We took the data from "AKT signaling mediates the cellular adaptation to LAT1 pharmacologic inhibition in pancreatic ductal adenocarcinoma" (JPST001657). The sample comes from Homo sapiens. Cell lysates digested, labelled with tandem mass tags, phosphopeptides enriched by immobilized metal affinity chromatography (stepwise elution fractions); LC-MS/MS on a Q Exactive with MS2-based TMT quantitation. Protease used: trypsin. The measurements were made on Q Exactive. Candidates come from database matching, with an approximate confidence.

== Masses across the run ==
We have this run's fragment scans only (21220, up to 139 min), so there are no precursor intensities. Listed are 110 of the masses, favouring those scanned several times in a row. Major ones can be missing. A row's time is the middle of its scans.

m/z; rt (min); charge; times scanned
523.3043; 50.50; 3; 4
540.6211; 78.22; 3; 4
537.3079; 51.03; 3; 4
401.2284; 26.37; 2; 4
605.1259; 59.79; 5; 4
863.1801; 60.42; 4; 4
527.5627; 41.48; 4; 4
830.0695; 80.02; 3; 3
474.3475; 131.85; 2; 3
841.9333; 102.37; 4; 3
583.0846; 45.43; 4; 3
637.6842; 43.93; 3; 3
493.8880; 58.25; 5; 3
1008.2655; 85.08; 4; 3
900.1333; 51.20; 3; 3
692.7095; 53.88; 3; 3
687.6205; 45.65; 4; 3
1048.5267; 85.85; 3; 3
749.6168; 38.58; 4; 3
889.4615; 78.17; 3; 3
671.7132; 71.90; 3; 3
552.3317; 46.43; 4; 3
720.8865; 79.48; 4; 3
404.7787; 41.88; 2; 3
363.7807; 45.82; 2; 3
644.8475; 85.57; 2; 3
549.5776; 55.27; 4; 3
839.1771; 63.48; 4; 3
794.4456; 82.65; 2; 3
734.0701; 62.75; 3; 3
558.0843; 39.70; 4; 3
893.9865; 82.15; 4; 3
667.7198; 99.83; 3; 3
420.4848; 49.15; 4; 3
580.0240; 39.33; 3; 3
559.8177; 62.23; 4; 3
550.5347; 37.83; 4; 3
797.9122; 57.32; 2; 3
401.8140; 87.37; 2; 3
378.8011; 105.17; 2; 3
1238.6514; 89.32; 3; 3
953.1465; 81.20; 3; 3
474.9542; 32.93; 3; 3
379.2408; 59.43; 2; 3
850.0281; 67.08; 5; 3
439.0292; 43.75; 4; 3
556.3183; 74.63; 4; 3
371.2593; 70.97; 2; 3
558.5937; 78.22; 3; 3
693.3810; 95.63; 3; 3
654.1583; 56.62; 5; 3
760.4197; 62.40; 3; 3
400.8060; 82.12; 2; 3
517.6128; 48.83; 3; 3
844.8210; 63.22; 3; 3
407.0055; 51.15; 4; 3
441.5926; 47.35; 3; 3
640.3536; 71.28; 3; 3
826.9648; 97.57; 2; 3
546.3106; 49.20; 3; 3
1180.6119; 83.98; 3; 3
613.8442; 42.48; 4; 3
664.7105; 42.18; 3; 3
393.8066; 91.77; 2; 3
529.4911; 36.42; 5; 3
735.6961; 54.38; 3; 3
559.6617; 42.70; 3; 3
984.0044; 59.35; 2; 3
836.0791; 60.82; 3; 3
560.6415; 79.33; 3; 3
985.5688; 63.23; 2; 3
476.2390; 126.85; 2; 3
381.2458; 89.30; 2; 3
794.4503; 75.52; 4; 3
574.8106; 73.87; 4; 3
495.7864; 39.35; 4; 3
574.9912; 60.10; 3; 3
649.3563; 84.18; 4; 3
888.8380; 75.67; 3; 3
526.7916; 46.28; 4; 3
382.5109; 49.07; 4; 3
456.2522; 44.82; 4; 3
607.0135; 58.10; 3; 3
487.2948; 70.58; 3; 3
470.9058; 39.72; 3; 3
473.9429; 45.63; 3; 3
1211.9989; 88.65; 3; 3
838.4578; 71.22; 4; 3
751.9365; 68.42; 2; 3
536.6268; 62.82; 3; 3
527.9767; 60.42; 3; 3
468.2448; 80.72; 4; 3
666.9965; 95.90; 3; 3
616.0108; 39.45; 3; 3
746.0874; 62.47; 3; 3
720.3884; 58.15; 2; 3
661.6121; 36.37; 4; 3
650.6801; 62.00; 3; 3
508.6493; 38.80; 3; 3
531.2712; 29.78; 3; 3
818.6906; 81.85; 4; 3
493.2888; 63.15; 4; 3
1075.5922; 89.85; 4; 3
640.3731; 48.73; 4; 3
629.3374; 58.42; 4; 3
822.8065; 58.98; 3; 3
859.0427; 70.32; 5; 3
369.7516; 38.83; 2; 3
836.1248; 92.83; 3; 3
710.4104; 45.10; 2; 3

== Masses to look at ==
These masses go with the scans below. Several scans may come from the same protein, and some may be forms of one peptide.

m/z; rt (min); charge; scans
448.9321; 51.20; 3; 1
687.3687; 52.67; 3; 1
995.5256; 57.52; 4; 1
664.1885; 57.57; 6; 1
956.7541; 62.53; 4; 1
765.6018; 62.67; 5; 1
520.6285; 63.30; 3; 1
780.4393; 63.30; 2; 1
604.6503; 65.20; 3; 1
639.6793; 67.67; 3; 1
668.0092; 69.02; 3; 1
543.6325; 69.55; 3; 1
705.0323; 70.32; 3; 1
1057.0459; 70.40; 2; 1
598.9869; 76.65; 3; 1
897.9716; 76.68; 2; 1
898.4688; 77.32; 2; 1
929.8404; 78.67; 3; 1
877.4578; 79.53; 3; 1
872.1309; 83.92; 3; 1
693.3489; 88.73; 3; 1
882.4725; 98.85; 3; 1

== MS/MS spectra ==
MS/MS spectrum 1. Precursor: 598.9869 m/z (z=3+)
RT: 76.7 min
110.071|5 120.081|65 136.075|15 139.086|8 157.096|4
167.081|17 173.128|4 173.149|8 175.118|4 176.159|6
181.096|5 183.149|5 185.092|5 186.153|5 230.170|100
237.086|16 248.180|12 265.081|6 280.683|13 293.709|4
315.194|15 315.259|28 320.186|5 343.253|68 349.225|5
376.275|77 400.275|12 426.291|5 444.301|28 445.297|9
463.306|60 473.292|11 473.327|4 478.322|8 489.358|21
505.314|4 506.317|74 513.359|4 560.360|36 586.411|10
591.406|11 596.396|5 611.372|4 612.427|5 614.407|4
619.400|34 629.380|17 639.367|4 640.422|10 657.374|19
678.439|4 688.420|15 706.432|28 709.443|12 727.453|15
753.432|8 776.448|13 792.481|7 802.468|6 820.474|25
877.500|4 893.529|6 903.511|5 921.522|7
Candidate: (+229.16)-IYISNTFS(+79.97)PSK(+229.16)
Reliability: firm
Protein: Isoform 3 of SWI/SNF-related matrix-associated actin-dependent regulator of chromatin subfamily D member 2 (SMARCD2, Q92925-3) (or a close relative)
Assignments: intact tag (230.170), y1+ (376.275), b2+ (506.317), b1+ (343.253), imm(F) (120.081), y2+ (463.306), y3+ (560.360), b3+ (619.400), b4+ (706.432), a1+ (315.259), b5+ (820.474), internal PS-H2O (167.081), y4-H3PO4+ (629.380), imm(Y) (136.075), y4-H3PO4++ (315.194), b4-H2O+ (688.420), y5-H3PO4+ (776.448), y3++ (280.683), a3+ (591.406), y2-H2O+ (445.297), a2+ (478.322), a5+ (792.481), b6+ (921.522), a6+ (893.529), b5-H2O+ (802.468), internal PS (185.092), b6-H2O+ (903.511), y6-H3PO4+ (877.500), a4+ (678.439), internal PS-CO (157.096)

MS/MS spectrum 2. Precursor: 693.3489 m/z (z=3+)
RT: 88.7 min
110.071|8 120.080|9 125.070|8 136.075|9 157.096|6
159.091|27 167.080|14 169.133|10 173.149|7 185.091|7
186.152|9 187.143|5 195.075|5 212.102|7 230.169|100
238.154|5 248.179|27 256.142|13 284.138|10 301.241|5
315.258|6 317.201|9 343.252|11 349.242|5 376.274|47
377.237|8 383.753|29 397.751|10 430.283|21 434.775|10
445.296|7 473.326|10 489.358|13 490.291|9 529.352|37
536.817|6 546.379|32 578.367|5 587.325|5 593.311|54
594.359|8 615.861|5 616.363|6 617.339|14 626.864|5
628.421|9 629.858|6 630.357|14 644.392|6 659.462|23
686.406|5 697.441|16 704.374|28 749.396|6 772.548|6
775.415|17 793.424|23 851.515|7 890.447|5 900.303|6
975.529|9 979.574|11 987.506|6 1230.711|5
Candidate: (+229.16)-FTDVTLSPWSGDS(+79.97)K(+229.16)
Reliability: good
Protein: Protein Aster-A (GRAMD1A, Q96CP6)
Assignments: intact tag (230.169), b3+ (593.311), y1+ (376.274), y5-H3PO4+ (704.374), imm(W) (159.091), b5+ (793.424), b5-H2O+ (775.415), y4-H3PO4+ (617.339), imm(F) (120.080), b7-H2O+ (975.529), b1+ (377.237), y2-H3PO4+ (445.296), y7-H3PO4+ (987.506), a1+ (349.242), y6-H3PO4+ (890.447)

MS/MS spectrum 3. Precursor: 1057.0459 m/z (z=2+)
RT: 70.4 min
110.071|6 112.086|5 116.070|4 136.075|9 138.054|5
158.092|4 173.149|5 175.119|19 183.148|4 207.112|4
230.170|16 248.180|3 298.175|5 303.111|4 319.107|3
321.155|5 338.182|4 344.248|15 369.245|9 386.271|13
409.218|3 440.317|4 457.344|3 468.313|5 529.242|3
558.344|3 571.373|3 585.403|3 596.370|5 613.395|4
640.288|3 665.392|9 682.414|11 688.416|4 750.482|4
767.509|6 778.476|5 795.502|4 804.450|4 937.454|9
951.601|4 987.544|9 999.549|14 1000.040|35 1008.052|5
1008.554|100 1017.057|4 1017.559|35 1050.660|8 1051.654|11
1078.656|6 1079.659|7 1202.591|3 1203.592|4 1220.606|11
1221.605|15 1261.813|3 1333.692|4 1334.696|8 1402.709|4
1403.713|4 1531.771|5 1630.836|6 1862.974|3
Candidate: (+229.16)-RVQS(+79.97)LPSVPLSC(+57.02)AAYR
Reliability: firm
Protein: Patatin-like phospholipase domain-containing protein 2 (PNPLA2, Q96AD5)
Assignments: y1+ (175.119), intact tag (230.170), y11+ iso1 (1221.605), b1+ (386.271), y11+ (1220.606), b4-H3PO4+ (682.414), y8+ (937.454), imm(Y) (136.075), b8-H3PO4+ iso1 (1079.659), b8-H3PO4+ (1078.656), parent-H3PO4++ (1008.052), b3-NH3+ (596.370), internal LPS (298.175), imm(R-NH3) (112.086), b2-NH3+ (468.313), y2-NH3+ (321.155), b3+ (613.395), y13-H3PO4+ iso1 (1403.713), internal C(+57.02)AA (303.111), y12+ (1333.692), y1-NH3+ (158.092), b11-H3PO4++ (688.416), b5-H3PO4+ (795.502), y11-H2O+ iso1 (1203.592), y13-H3PO4+ (1402.709), y2+ (338.182), y11-H2O+ (1202.591), y3+ (409.218), a3+ (585.403), internal PLSC(+57.02)A (529.242), a2+ (457.344), y5+ (640.288), internal SC(+57.02)A (319.107)

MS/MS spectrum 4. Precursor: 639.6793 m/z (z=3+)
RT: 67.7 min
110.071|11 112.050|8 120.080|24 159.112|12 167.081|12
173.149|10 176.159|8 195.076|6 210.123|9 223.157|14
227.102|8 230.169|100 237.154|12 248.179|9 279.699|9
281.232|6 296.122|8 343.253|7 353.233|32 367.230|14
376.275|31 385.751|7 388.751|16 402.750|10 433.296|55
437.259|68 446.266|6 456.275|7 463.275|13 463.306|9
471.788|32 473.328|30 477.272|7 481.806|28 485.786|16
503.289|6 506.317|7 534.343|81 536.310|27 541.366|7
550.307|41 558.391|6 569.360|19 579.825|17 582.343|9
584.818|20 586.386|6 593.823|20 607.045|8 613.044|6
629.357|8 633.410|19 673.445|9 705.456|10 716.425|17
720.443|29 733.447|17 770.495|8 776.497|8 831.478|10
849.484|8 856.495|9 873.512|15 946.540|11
Candidate: (+229.16)-RSIFAS(+79.97)PESVTGK(+229.16)
Reliability: firm
Protein: Survival of motor neuron-related-splicing factor 30 (SMNDC1, O75940)
Assignments: intact tag (230.169), y3+ (534.343), b6-H3PO4++ (437.259), y2+ (433.296), b8-H3PO4++ (550.307), y1+ (376.275), y5+ (720.443), imm(F) (120.080), b9-H3PO4++ (593.823), b3-NH3+ (569.360), y4+ (633.410), b4+ (733.447), b4-NH3+ (716.425), b7-H3PO4++ (485.786), b6-H3PO4+ (873.512), b4++ (367.230), b2++ (237.154), y7+ (946.540), a4+ (705.456), b5++ (402.750), y6-H2O+ (831.478), y6+ (849.484), internal PE (227.102), b2-NH3+ (456.275), b3+ (586.386), a3+ (558.391)

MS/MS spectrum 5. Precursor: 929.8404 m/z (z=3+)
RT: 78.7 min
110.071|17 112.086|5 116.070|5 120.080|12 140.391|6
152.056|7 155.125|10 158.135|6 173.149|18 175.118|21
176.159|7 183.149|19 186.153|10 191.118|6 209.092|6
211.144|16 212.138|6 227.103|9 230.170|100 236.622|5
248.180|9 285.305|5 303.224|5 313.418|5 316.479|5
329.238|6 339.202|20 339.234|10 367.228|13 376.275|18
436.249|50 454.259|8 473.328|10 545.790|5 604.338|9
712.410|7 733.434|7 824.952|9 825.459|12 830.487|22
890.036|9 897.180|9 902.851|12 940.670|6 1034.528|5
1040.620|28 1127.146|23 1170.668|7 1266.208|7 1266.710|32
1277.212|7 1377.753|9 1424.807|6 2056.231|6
Candidate: (+229.16)-HS(+79.97)PAPRPLVQQPEPLPIQVAFR as its M+1 isotope
Reliability: good
Protein: Rho family-interacting cell polarization regulator 1 (RIPOR1, Q6ZS17)
Assignments: intact tag (230.170), b2-H3PO4+ (436.249), y11+ (1266.710), y9+ (1040.620), y20++ (1127.146), y7+ (830.487), y1+ (175.118), internal PIQ (339.202), imm(H) (110.071), b1+ (367.228), imm(F) (120.080), b13-H3PO4++ iso1 (825.459), a1+ (339.234), b4-H3PO4+ (604.338), b13-H3PO4++ (824.952), y12-NH3+ (1377.753), y6+ (733.434), imm(R-NH3) (112.086)

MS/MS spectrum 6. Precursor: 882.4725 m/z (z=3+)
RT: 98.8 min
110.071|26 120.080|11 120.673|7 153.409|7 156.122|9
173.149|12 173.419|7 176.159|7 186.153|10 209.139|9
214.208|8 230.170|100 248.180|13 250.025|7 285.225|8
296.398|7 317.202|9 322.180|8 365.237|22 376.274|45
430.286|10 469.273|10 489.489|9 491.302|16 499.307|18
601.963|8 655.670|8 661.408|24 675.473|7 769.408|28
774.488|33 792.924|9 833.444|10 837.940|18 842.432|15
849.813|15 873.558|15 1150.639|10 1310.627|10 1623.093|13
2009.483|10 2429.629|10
Candidate: unknown

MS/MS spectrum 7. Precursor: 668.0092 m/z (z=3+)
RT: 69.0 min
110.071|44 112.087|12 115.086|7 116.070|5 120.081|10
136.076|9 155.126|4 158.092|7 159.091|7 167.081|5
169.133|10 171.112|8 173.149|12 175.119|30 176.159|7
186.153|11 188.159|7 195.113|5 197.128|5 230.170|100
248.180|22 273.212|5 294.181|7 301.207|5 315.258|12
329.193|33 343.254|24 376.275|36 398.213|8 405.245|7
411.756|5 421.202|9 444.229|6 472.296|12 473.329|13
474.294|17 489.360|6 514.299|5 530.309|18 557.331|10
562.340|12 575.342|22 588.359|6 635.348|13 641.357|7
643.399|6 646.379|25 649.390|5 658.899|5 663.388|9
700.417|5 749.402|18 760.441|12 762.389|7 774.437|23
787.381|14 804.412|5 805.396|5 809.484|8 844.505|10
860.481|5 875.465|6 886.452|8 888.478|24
Candidate: (+229.16)-LMTAQNLVSYRS(+79.97)PGR
Reliability: good
Protein: Histone-lysine N-methyltransferase, H3 lysine-36 specific (NSD1, Q96L73)
Assignments: intact tag (230.170), y3+ (329.193), y1+ (175.119), b4+ (646.379), b1+ (343.254), b6+ (888.478), b5+ (774.437), b3+ (575.342), b2+ (474.294), parent-H3PO4+++ (635.348), imm(R-NH3) (112.087), a1+ (315.258), b3-H2O+ (557.331), imm(Y) (136.076), y4-H3PO4+ (398.213), y1-NH3+ (158.092), y7-H3PO4+ (804.412), a6+ (860.481)

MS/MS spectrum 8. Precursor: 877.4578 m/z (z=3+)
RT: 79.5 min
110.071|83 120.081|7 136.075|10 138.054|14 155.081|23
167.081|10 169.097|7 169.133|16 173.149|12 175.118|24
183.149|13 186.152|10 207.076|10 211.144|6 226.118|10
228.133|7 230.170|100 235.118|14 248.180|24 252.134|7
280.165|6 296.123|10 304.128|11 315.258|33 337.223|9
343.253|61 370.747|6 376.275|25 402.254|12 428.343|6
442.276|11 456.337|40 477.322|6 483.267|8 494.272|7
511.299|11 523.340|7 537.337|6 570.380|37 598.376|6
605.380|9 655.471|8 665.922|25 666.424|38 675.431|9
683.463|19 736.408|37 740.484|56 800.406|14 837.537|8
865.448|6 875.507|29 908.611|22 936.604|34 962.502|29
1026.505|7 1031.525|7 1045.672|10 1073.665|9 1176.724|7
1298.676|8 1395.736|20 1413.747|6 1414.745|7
Candidate: (+229.16)-IINLGPVHPGPLS(+79.97)PEPQPM(+15.99)GVR
Reliability: good
Protein: Type 1 phosphatidylinositol 4,5-bisphosphate 4-phosphatase (PIP4P1, Q86T03)
Assignments: intact tag (230.170), imm(H) (110.071), b1+ (343.253), b5+ (740.484), b2+ (456.337), y7-CH4SO+ (736.408), b3+ (570.380), b7+ (936.604), a1+ (315.258), y9-CH4SO+ (962.502), y1+ (175.118), a7+ (908.611), b4+ (683.463), y7+ (800.406), y5-CH4SO+ (511.299), a8+ (1045.672), b8+ (1073.665), a4+ (655.471), b6+ (837.537), internal PGP (252.134), y9+ (1026.505), a2+ (428.343), y8-CH4SO+ (865.448), b8++ (537.337)

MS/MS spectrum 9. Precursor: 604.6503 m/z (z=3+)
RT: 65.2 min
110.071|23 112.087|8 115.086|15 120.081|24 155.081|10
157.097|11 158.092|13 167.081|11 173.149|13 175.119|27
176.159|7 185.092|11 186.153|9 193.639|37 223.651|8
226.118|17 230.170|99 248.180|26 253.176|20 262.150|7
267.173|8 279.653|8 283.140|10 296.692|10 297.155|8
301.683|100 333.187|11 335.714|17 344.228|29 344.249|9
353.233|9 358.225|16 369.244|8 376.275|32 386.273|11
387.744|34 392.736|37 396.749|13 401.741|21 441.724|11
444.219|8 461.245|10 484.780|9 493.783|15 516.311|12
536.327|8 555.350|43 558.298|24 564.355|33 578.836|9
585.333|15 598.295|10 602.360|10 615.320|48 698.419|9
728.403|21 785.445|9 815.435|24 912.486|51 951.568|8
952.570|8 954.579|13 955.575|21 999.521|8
Candidate: (+229.16)-RFS(+79.97)LSPSLGPQASR
Reliability: firm
Protein: Protein FAM53C (FAM53C, Q9NYF3)
Assignments: b3-H3PO4++ (301.683), intact tag (230.170), y9+ (912.486), y6+ (615.320), b1++ (193.639), y1+ (175.119), y8+ (815.435), y5+ (558.298), imm(F) (120.081), y7+ (728.403), b5-H3PO4++ (401.741), internal PQ (226.118), b4-H3PO4++ (358.225), b7-H3PO4++ (493.783), y1-NH3+ (158.092), b2-NH3+ (516.311), internal SP (185.092), b5-H2O++ (441.724), b1+ (386.273), internal SP-CO (157.097), y3+ (333.187), internal SP-H2O (167.081), y6-NH3+ (598.295), internal GPQ (283.140), b3-H3PO4+ (602.360), y4+ (461.245), internal GP (155.081), b9-H3PO4++ (578.836), y10+ (999.521), y5++ (279.653), internal PQA (297.155), imm(R-NH3) (112.087), b2++ (267.173), y4-NH3+ (444.219), y2+ (262.150)

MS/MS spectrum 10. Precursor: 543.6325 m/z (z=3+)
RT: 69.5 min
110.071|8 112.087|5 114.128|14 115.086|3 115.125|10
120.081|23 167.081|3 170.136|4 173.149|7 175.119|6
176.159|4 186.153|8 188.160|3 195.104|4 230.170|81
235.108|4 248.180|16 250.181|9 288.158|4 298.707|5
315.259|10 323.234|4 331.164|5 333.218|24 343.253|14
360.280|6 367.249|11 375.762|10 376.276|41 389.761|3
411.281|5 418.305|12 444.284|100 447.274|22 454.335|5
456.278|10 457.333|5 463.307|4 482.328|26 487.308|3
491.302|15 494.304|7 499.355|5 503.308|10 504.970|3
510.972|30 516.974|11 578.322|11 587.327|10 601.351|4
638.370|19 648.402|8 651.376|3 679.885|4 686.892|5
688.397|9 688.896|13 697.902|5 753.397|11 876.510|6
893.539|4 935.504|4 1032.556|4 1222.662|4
Candidate: (+229.16)-LRPS(+79.97)LDFDK(+229.16)
Reliability: firm
Protein: Protein FAM53C (FAM53C, Q9NYF3)
Assignments: intact tag (230.170), y1+ (376.276), parent-H3PO4+++ (510.972), b2-NH3+ (482.328), b4-H3PO4++ (333.218), imm(F) (120.081), b6-H3PO4++ (447.274), y3+ (638.370), y2+ (491.302), b1+ (343.253), y4+ (753.397), b8-H3PO4++ (578.322), a1+ (315.259), b2++ (250.181), b3++ (298.707), imm(R-NH3) (112.087), b2+ (499.355), b6-H3PO4+ (893.539), y6-H3PO4+ (935.504), y7-H3PO4+ (1032.556), b5-H3PO4++ (389.761)

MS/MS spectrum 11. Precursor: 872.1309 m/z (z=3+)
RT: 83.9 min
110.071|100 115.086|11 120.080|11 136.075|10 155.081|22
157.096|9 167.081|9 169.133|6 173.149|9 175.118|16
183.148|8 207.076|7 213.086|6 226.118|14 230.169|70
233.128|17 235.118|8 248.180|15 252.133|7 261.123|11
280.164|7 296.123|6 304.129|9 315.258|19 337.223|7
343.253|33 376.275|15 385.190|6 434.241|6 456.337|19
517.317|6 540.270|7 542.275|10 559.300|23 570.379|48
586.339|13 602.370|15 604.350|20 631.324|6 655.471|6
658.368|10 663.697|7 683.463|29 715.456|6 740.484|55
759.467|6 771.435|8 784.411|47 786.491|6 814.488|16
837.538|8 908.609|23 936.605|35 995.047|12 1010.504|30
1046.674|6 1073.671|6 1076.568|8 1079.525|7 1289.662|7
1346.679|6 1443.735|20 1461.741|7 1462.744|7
Compared with scan 8, this peptide measures about 15.98 Da lighter. Recurring here: that scan's b2+, b3+, b4+, b5+, b6+, b7+, b8+ and y1+. Shifted by that mass: scan 8's y7+ to 784.411, y9+ to 1010.504.
Candidate: (+229.16)-IINLGPVHPGPLS(+79.97)PEPQPMGVR
Reliability: firm
Protein: Type 1 phosphatidylinositol 4,5-bisphosphate 4-phosphatase (PIP4P1, Q86T03)
Assignments: imm(H) (110.071), intact tag (230.169), b5+ (740.484), b3+ (570.379), y7+ (784.411), b7+ (936.605), b1+ (343.253), y9+ (1010.504), b4+ (683.463), a7+ (908.609), y5+ (559.300), internal GP (155.081), y14-H3PO4+ (1443.735), a1+ (315.258), b2+ (456.337), y1+ (175.118), internal PQ (226.118), y5-NH3+ (542.275), internal GV (157.096), internal HP (235.118), b6+ (837.538), y12-H3PO4+ (1289.662), internal PGP (252.133), y10-H3PO4+ (1079.525), y10-H3PO4++ (540.270), y13-H3PO4+ (1346.679), b8+ (1073.671), internal PMGV (385.190), a4+ (655.471)

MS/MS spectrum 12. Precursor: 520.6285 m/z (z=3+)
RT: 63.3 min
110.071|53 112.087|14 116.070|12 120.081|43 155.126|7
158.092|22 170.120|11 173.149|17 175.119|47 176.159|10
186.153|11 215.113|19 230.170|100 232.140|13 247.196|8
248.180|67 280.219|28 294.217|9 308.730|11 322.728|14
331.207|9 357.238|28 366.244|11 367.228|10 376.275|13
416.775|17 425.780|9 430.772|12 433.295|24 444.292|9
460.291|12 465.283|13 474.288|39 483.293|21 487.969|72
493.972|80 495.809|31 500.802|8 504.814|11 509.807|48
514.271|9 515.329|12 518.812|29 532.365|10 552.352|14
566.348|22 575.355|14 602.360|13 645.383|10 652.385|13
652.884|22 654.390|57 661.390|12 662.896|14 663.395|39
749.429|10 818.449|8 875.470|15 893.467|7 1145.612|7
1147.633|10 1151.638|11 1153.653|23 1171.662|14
Candidate: (+229.16)-K(+229.16)GS(+79.97)FSALVGR
Reliability: firm
Protein: Cullin-4A (CUL4A, Q13619)
Assignments: intact tag (230.170), parent-H3PO4+++ (487.969), b6-H3PO4++ (509.807), y1+ (175.119), imm(F) (120.081), b5-H3PO4++ (474.288), b3-H3PO4++ (357.238), b7-H3PO4++ (566.348), y1-NH3+ (158.092), y2-NH3+ (215.113), y9-H3PO4+ (875.470), imm(R-NH3) (112.087), b2++ (322.728), y6+ (602.360), y2+ (232.140), y5+ (515.329), b4-H3PO4++ (430.772), y7+ (749.429), y4+ (444.292), y3+ (331.207), b1++ (294.217), b5-H2O++ (514.271), y8-H3PO4+ (818.449)

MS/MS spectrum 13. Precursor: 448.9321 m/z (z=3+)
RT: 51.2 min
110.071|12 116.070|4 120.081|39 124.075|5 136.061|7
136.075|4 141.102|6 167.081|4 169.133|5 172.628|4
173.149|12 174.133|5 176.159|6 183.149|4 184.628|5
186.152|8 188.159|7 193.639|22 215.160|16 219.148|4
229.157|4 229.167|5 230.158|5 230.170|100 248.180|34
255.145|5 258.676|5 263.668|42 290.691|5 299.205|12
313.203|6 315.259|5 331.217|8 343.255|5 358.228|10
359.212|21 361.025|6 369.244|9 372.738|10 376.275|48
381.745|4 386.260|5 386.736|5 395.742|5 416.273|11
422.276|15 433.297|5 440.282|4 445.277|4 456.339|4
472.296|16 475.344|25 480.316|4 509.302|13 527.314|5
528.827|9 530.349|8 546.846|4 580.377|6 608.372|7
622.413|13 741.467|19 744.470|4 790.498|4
Candidate: (+229.16)-RAS(+79.97)VFVK(+229.16)
Reliability: firm
Protein: Putative protein FAM10A5 (ST13P5, Q8NFI4) (or a close relative)
Assignments: intact tag (230.170), y1+ (376.275), b3-H3PO4++ (263.668), imm(F) (120.081), y2+ (475.344), b1++ (193.639), y3+ (622.413), parent-H3PO4+++ (416.273), b4-H3PO4++ (313.203), b5-H3PO4++ (386.736), b2++ (229.157), b2-NH3+ (440.282), y5-H3PO4+ (790.498)

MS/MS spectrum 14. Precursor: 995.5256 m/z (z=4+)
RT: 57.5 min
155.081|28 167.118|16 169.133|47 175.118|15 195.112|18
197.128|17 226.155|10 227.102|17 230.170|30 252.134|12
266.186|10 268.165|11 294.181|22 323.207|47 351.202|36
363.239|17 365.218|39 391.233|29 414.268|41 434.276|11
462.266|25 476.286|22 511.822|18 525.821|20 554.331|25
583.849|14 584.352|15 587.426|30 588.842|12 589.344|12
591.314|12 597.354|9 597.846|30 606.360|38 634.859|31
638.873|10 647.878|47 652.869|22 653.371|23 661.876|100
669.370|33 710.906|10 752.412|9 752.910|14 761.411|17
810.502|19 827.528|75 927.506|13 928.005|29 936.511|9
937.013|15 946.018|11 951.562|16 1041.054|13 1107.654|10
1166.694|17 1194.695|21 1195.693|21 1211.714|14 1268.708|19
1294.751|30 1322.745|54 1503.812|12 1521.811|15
Candidate: (+229.16)-K(+229.16)YGGSVGSQPPPVAPEPGPVPSS(+79.97)PSQEPPTK(+229.16)R
Reliability: good
Protein: UBX domain-containing protein 1 (UBXN1, Q04323)
Assignments: b9++ (661.876), y5+ (827.528), b9+ (1322.745), internal PV-CO (169.133), y5++ (414.268), internal PPVA (365.218), internal PGPV (351.202), y10-H3PO4++ (669.370), y9++ (634.859), intact tag (230.170), b8++ (597.846), a9+ (1294.751), b1+ (587.426), internal PPPV (391.233), internal PG (155.081), b7++ (554.331), b9-H2O++ iso1 (653.371), internal PPV (294.181), b9-H2O++ (652.869), b5++ (476.286), b8+ (1194.695), b8+ iso1 (1195.693), b6++ (525.821), y5-NH3+ (810.502), y9+ (1268.708), internal PP (195.112), internal PV (197.128), a8+ (1166.694), y12-H3PO4++ (761.411), internal PE (227.102), b5+ (951.562), internal PP-CO (167.118), y1+ (175.118), y12-H3PO4+ (1521.811), y16-H3PO4++ iso1 (937.013), b8-H2O++ iso1 (589.344), internal PPVAPE (591.314), internal PGP (252.134), b8-H2O++ (588.842), internal PVA (268.165), b7+ (1107.654), y16-H3PO4++ (936.511)

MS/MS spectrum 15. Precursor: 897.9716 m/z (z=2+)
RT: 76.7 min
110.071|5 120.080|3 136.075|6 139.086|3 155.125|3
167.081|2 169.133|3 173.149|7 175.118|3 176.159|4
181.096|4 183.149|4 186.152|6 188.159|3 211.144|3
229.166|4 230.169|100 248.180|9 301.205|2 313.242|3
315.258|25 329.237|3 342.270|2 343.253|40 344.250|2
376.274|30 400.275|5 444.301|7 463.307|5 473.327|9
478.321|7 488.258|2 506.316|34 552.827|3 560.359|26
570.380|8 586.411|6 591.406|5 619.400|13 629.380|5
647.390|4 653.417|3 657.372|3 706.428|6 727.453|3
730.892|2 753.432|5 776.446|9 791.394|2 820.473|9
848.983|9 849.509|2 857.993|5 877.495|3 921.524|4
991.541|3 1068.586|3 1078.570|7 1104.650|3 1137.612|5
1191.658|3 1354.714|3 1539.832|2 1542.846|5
Same neutral mass as scan 1, at another charge and at about the same time. Shared peaks include scan 1's b2+, b3+, b4+, b5+, b6+, y1+, y2+ and y3+.
Candidate: (+229.16)-IYISNTFS(+79.97)PSK(+229.16)
Reliability: firm
Protein: Isoform 3 of SWI/SNF-related matrix-associated actin-dependent regulator of chromatin subfamily D member 2 (SMARCD2, Q92925-3) (or a close relative)
Assignments: intact tag (230.169), b1+ (343.253), b2+ (506.316), y1+ (376.274), y3+ (560.359), a1+ (315.258), b3+ (619.400), parent-H3PO4++ (848.983), b5+ (820.473), y5-H3PO4+ (776.446), y8-H3PO4+ (1078.570), a2+ (478.321), imm(Y) (136.075), b4+ (706.428), y4-H3PO4+ (629.380), y2+ (463.307), a3+ (591.406), b8-H3PO4+ (1137.612), b6+ (921.524), y9-H3PO4+ (1191.658), y10-H3PO4+ (1354.714), imm(F) (120.080), y6-H3PO4+ (877.495), y7-H3PO4+ (991.541), b7+ (1068.586)

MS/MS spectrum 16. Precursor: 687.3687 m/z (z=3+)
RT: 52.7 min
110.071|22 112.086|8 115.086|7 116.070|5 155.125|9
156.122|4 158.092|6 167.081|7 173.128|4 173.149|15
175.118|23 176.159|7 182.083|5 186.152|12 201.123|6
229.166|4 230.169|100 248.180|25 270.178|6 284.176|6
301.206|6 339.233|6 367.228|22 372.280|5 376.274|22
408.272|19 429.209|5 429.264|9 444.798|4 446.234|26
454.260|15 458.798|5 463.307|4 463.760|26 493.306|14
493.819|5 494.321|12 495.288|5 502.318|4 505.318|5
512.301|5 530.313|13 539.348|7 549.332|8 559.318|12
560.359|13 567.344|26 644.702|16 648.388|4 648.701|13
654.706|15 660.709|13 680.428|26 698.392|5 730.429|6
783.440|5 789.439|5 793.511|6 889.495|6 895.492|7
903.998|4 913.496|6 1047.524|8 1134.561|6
Candidate: (+229.16)-HSLLLSSS(+79.97)PNRIPSSR
Reliability: tentative
Other candidates: (+229.16)-HSLLLS(+79.97)SSPNRIPSSR [speculative]; (+229.16)-HSLLLSS(+79.97)SPNRIPSSR [speculative]
Localization is not certain.
Protein: Isoform 3 of PABIR family member 2 (PABIR2, Q7Z309-3) (or a close relative)
Assignments, assuming the first: intact tag (230.169), b3+ (567.344), y8++ (463.760), y4+ (446.234), b4+ (680.428), y1+ (175.118), b1+ (367.228), imm(H) (110.071), b2+ (454.260), parent-H3PO4+++ (654.706), y5+ (559.318), b3-H2O+ (549.332), imm(R-NH3) (112.086), a3+ (539.348), y1-NH3+ (158.092), a1+ (339.233), b3++ (284.176), b5+ (793.511), y4-NH3+ (429.209), y6-NH3+ (698.392)

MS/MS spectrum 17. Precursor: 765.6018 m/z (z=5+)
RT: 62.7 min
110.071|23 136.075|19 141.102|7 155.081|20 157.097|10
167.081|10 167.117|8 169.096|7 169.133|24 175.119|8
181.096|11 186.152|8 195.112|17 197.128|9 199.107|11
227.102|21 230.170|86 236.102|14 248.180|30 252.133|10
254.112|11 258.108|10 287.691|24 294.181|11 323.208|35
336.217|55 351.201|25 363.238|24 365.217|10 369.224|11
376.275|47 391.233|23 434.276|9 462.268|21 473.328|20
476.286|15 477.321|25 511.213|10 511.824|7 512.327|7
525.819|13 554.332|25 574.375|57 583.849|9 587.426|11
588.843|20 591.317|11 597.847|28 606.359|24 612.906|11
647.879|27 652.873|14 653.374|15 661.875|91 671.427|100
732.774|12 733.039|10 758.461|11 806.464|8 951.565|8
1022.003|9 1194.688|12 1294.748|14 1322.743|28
Candidate: (+229.16)-K(+229.16)YGGSVGSQPPPVAPEPGPVPSS(+79.97)PSQEPPTK(+229.16) as its M+1 isotope
Reliability: fair
Other candidates: (+229.16)-K(+229.16)YGGSVGSQPPPVAPEPGPVPSSPS(+79.97)QEPPTK(+229.16) as its M+1 isotope [speculative]; (+229.16)-K(+229.16)YGGSVGSQPPPVAPEPGPVPS(+79.97)SPSQEPPTK(+229.16) as its M+1 isotope [speculative]
Localization is not certain.
Protein: UBX domain-containing protein 1 (UBXN1, Q04323)
Assignments, assuming the first: y4+ (671.427), b9++ (661.875), intact tag (230.170), y3+ (574.375), y4++ (336.217), y1+ (376.275), b9+ (1322.743), b8++ (597.847), b7++ (554.332), internal PGPV (351.201), y2+ (477.321), internal PV-CO (169.133), y3++ (287.691), internal PPPV (391.233), internal PPPVA (462.268), internal PE (227.102), b8-H2O++ (588.843), internal PG (155.081), imm(Y) (136.075), internal PP (195.112), b5++ (476.286), b9-H2O++ iso1 (653.374), a9+ (1294.748), b9-H2O++ (652.873), b6++ (525.819), b8+ (1194.688), internal PT (199.107), internal PPV (294.181), b1+ (587.426), internal PT-H2O (181.096), y9-H3PO4++ (591.317), internal PPVA (365.217), internal QE (258.108), internal PGP (252.133), internal VG (157.097), internal PV (197.128), internal PP-CO (167.117), b5+ (951.565), internal AP-CO (141.102), internal AP (169.096)

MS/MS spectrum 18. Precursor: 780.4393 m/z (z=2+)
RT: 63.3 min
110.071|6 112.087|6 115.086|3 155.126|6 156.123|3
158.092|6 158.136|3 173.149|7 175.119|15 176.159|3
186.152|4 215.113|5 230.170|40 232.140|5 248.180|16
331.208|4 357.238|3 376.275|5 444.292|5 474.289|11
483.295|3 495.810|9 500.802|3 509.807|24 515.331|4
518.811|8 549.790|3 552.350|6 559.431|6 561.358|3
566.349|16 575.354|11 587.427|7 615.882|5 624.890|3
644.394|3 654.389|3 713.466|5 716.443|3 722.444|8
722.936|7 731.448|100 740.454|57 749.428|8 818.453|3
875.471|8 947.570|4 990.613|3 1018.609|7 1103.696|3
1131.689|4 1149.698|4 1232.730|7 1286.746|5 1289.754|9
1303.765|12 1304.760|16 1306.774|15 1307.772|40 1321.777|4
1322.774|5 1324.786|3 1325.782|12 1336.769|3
Same neutral mass as scan 12, in a different charge state and at about the same time. Shared peaks include scan 12's y1+, y2+, y3+, y4+, y5+ and y7+.
Candidate: (+229.16)-K(+229.16)GS(+79.97)FSALVGR
Reliability: firm
Protein: Cullin-4A (CUL4A, Q13619)
Assignments: parent-H3PO4++ (731.448), intact tag (230.170), b6-H3PO4++ (509.807), b7-H3PO4++ (566.349), y1+ (175.119), b5-H3PO4++ (474.289), y7+ (749.428), y9-H3PO4+ (875.471), b1+ (587.427), b6-H3PO4+ (1018.609), y1-NH3+ (158.092), a1+ (559.431), imm(R-NH3) (112.087), b3-H3PO4+ (713.466), y2+ (232.140), b8-H3PO4++ (615.882), y2-NH3+ (215.113), y4+ (444.292), y5+ (515.331), b7-H3PO4+ (1131.689), y3+ (331.208), b5-H3PO4+ (947.570), y8-H3PO4+ (818.453), b6-H2O++ (549.790), b9-H3PO4++ (644.394)

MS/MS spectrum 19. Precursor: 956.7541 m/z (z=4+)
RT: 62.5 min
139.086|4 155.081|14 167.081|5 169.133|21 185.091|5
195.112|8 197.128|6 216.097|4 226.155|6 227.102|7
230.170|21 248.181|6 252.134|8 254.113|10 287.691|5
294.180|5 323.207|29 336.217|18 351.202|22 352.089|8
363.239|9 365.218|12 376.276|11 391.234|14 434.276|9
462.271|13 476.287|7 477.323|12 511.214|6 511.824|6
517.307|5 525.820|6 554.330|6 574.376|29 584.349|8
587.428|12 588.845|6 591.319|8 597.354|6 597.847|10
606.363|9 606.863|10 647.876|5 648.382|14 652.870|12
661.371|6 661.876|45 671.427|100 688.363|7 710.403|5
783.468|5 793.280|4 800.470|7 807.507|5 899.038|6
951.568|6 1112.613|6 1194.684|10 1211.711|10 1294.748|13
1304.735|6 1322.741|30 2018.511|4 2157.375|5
Candidate: (+229.16)-K(+229.16)YGGSVGSQPPPVAPEPGPVPSS(+79.97)PSQEPPTK(+229.16) as its M+1 isotope
Reliability: good
Other candidates: (+229.16)-K(+229.16)YGGSVGSQPPPVAPEPGPVPS(+79.97)SPSQEPPTK(+229.16) as its M+1 isotope [speculative]
Localization is not certain.
Protein: UBX domain-containing protein 1 (UBXN1, Q04323)
Assignments, assuming the first: y4+ (671.427), b9++ (661.876), b9+ (1322.741), y3+ (574.376), internal PGPV (351.202), internal PV-CO (169.133), intact tag (230.170), y4++ (336.217), internal PG (155.081), internal PPPV (391.234), a9+ (1294.748), internal PPPVA (462.271), b9-H2O++ (652.870), internal PPVA (365.218), y2+ (477.323), b1+ (587.428), y1+ (376.276), b8++ (597.847), b8+ (1194.684), internal PP (195.112), internal PGP (252.134), internal PSS(+79.97) (352.089), y9-H3PO4++ (591.319), b5++ (476.287), internal PE (227.102), y5+ (800.470), internal PV (197.128), y8+ (1112.613), b6++ (525.820), b9-H2O+ (1304.735), b7++ (554.330), b5+ (951.568), b8-H2O++ (588.845), internal PPV (294.180), y3++ (287.691), b6-NH3++ (517.307), internal PS (185.091), b10++ (710.403), internal PS-H2O (167.081), b3+ (807.507), internal SQ (216.097)

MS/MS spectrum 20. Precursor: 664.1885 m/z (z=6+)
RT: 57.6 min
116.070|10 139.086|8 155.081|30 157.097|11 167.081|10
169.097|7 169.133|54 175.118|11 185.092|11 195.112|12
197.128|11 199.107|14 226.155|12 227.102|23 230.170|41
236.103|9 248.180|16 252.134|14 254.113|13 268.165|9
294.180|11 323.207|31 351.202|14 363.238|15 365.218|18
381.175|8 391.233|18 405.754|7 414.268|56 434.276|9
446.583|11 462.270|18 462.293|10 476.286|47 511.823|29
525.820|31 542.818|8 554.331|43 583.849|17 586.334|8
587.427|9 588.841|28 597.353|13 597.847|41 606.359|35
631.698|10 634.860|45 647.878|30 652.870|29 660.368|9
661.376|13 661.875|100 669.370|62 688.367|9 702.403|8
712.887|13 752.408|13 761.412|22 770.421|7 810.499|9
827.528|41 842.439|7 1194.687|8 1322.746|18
Candidate: (+229.16)-K(+229.16)YGGSVGSQPPPVAPEPGPVPSS(+79.97)PSQEPPTK(+229.16)R as its M+1 isotope
Reliability: fair
Other candidates: (+229.16)-K(+229.16)YGGSVGSQPPPVAPEPGPVPS(+79.97)SPSQEPPTK(+229.16)R as its M+1 isotope [speculative]
Localization is not certain.
Protein: UBX domain-containing protein 1 (UBXN1, Q04323)
Assignments, assuming the first: b9++ (661.875), y10-H3PO4++ (669.370), y5++ (414.268), internal PV-CO (169.133), b5++ (476.286), y9++ (634.860), b7++ (554.331), intact tag (230.170), b8++ (597.847), y5+ (827.528), b6++ (525.820), internal PG (155.081), b9-H2O++ (652.870), b8-H2O++ (588.841), internal PE (227.102), y12-H3PO4++ (761.412), internal PPPVA (462.270), internal PPVA (365.218), b9+ (1322.746), internal PPPV (391.233), internal PGPV (351.202), internal PT (199.107), internal PGP (252.134), y11-H3PO4++ (712.887), internal PP (195.112), internal PS (185.092), y1+ (175.118), internal PV (197.128), internal PPV (294.180), internal VG (157.097), internal PS-H2O (167.081), b1+ (587.427), y5-NH3+ (810.499), internal PVA (268.165), y8++ (586.334), internal PEPG (381.175), y7++ (542.818), b8+ (1194.687), y5-NH3++ (405.754), internal AP (169.097)

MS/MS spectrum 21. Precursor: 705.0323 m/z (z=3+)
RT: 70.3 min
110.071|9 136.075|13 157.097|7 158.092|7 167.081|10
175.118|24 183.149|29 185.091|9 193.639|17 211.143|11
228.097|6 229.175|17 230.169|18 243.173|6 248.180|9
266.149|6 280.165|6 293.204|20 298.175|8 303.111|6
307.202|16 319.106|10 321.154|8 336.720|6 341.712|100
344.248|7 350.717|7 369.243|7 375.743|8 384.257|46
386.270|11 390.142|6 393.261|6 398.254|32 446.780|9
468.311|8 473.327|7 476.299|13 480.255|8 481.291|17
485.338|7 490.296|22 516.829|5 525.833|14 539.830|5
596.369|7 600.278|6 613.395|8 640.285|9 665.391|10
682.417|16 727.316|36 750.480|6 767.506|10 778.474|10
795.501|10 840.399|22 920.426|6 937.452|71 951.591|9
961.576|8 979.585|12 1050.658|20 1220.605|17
Same neutral mass as scan 3, in a different charge state and at about the same time. The peaks in common include that scan's b1+, b3+, y1+, y5+, y8+ and y11+.
Candidate: (+229.16)-RVQS(+79.97)LPSVPLSC(+57.02)AAYR
Reliability: firm
Protein: Patatin-like phospholipase domain-containing protein 2 (PNPLA2, Q96AD5)
Assignments: b4-H3PO4++ (341.712), y8+ (937.452), y6+ (727.316), b5-H3PO4++ (398.254), internal LP-CO (183.149), y1+ (175.118), b7-H3PO4++ (490.296), y7+ (840.399), intact tag (230.169), y11+ (1220.605), b1++ (193.639), b4-H3PO4+ (682.417), b3++ (307.202), imm(Y) (136.075), b7-H3PO4+ (979.585), internal LP (211.143), b1+ (386.270), b5-H3PO4+ (795.501), internal SC(+57.02)A (319.106), internal PS-H2O (167.081), internal PS (185.091), y5+ (640.285), b6-H3PO4++ (446.780), internal LPS (298.175), y4+ (480.255), b2-NH3+ (468.311), y2-NH3+ (321.154), b3+ (613.395), internal PS-CO (157.097), b3-NH3+ (596.369), y1-NH3+ (158.092), b2+ (485.338), b2++ (243.173), internal SC(+57.02)AA (390.142), internal PLSC(+57.02)AA (600.278), y8-NH3+ (920.426), internal C(+57.02)AA (303.111), internal LPS-H2O (280.165), b8-H3PO4++ (539.830)

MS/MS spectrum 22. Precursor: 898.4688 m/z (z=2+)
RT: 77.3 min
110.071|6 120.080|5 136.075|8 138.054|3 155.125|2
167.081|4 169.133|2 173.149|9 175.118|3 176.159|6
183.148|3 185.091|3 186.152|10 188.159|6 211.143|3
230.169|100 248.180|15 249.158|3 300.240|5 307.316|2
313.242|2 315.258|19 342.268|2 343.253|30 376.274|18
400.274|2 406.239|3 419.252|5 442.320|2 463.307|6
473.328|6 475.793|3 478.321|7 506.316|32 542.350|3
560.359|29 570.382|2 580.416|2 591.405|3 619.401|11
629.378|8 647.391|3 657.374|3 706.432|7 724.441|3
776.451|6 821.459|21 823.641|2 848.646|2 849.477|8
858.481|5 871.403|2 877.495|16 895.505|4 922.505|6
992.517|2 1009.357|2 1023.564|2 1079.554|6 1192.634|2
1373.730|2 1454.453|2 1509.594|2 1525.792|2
Compared with scan 1, the neutral mass is about 0.98 Da heavier. Recurring here: that scan's b1+, b2+, b3+, y1+, y2+ and y3+.
Candidate: (+229.16)-IYIS(+79.97)N(+0.98)TFSPSK(+229.16)
Reliability: good
Protein: Isoform 3 of SWI/SNF-related matrix-associated actin-dependent regulator of chromatin subfamily D member 2 (SMARCD2, Q92925-3) (or a close relative)
Assignments: intact tag (230.169), b2+ (506.316), b1+ (343.253), y3+ (560.359), a1+ (315.258), y1+ (376.274), y6-H2O+ (877.495), b3+ (619.401), y4-H2O+ (629.378), parent-H3PO4++ (849.477), imm(Y) (136.075), a2+ (478.321), y5-H2O+ (776.451), y8-H3PO4+ (1079.554), y2+ (463.307), imm(F) (120.080), internal SP-H2O (167.081), y6+ (895.505), a3+ (591.405), y3-H2O+ (542.350), y4+ (647.391), internal SP (185.091), y7-H2O+ (992.517), y9-H3PO4+ (1192.634)

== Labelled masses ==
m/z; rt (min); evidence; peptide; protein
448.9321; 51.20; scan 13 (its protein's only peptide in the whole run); (+229.16)-RAS(+79.97)VFVK(+229.16); ST13P5 (or a close relative) (rests on one peptide)
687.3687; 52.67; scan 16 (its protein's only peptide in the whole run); (+229.16)-HSLLLSSS(+79.97)PNRIPSSR (site uncertain); PABIR2 (or a close relative) (rests on one peptide)
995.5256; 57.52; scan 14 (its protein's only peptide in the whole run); (+229.16)-K(+229.16)YGGSVGSQPPPVAPEPGPVPSS(+79.97)PSQEPPTK(+229.16)R; UBXN1 (rests on one peptide)
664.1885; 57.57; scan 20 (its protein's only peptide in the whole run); (+229.16)-K(+229.16)YGGSVGSQPPPVAPEPGPVPSS(+79.97)PSQEPPTK(+229.16)R as its M+1 isotope (site uncertain); UBXN1 (rests on one peptide)
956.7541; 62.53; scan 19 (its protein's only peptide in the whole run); (+229.16)-K(+229.16)YGGSVGSQPPPVAPEPGPVPSS(+79.97)PSQEPPTK(+229.16) as its M+1 isotope (site uncertain); UBXN1 (rests on one peptide)
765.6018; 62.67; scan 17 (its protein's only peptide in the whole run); (+229.16)-K(+229.16)YGGSVGSQPPPVAPEPGPVPSS(+79.97)PSQEPPTK(+229.16) as its M+1 isotope (site uncertain); UBXN1 (rests on one peptide)
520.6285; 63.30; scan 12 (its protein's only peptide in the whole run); (+229.16)-K(+229.16)GS(+79.97)FSALVGR; CUL4A (rests on one peptide)
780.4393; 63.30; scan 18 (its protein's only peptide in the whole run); (+229.16)-K(+229.16)GS(+79.97)FSALVGR; CUL4A (rests on one peptide)
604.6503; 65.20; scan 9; (+229.16)-RFS(+79.97)LSPSLGPQASR; FAM53C
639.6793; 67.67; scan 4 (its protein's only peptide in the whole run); (+229.16)-RSIFAS(+79.97)PESVTGK(+229.16); SMNDC1 (rests on one peptide)
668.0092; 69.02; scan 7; (+229.16)-LMTAQNLVSYRS(+79.97)PGR; NSD1
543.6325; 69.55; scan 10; (+229.16)-LRPS(+79.97)LDFDK(+229.16); FAM53C
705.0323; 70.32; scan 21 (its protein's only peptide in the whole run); (+229.16)-RVQS(+79.97)LPSVPLSC(+57.02)AAYR; PNPLA2 (rests on one peptide)
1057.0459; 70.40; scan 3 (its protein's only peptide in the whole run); (+229.16)-RVQS(+79.97)LPSVPLSC(+57.02)AAYR; PNPLA2 (rests on one peptide)
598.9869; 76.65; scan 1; (+229.16)-IYISNTFS(+79.97)PSK(+229.16); SMARCD2 (or a close relative)
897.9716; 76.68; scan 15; (+229.16)-IYISNTFS(+79.97)PSK(+229.16); SMARCD2 (or a close relative)
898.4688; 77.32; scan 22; (+229.16)-IYIS(+79.97)N(+0.98)TFSPSK(+229.16); SMARCD2 (or a close relative)
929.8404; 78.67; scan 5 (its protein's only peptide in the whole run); (+229.16)-HS(+79.97)PAPRPLVQQPEPLPIQVAFR as its M+1 isotope; RIPOR1 (rests on one peptide)
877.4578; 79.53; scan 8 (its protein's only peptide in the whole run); (+229.16)-IINLGPVHPGPLS(+79.97)PEPQPM(+15.99)GVR; PIP4P1 (rests on one peptide)
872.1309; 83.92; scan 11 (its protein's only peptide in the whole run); (+229.16)-IINLGPVHPGPLS(+79.97)PEPQPMGVR; PIP4P1 (rests on one peptide)
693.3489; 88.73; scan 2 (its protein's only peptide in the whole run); (+229.16)-FTDVTLSPWSGDS(+79.97)K(+229.16); GRAMD1A (rests on one peptide)
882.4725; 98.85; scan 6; unassigned; -

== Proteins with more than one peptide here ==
- Scans 9 and 10: 2 peptides of Protein FAM53C (FAM53C, Q9NYF3). These scans cover residues 230-243 and 296-304 of its 392 residues.
- Scans 14, 17, 19 and 20: 2 peptides of UBX domain-containing protein 1 (UBXN1, Q04323). These scans cover residues 178-209 of its 297 residues.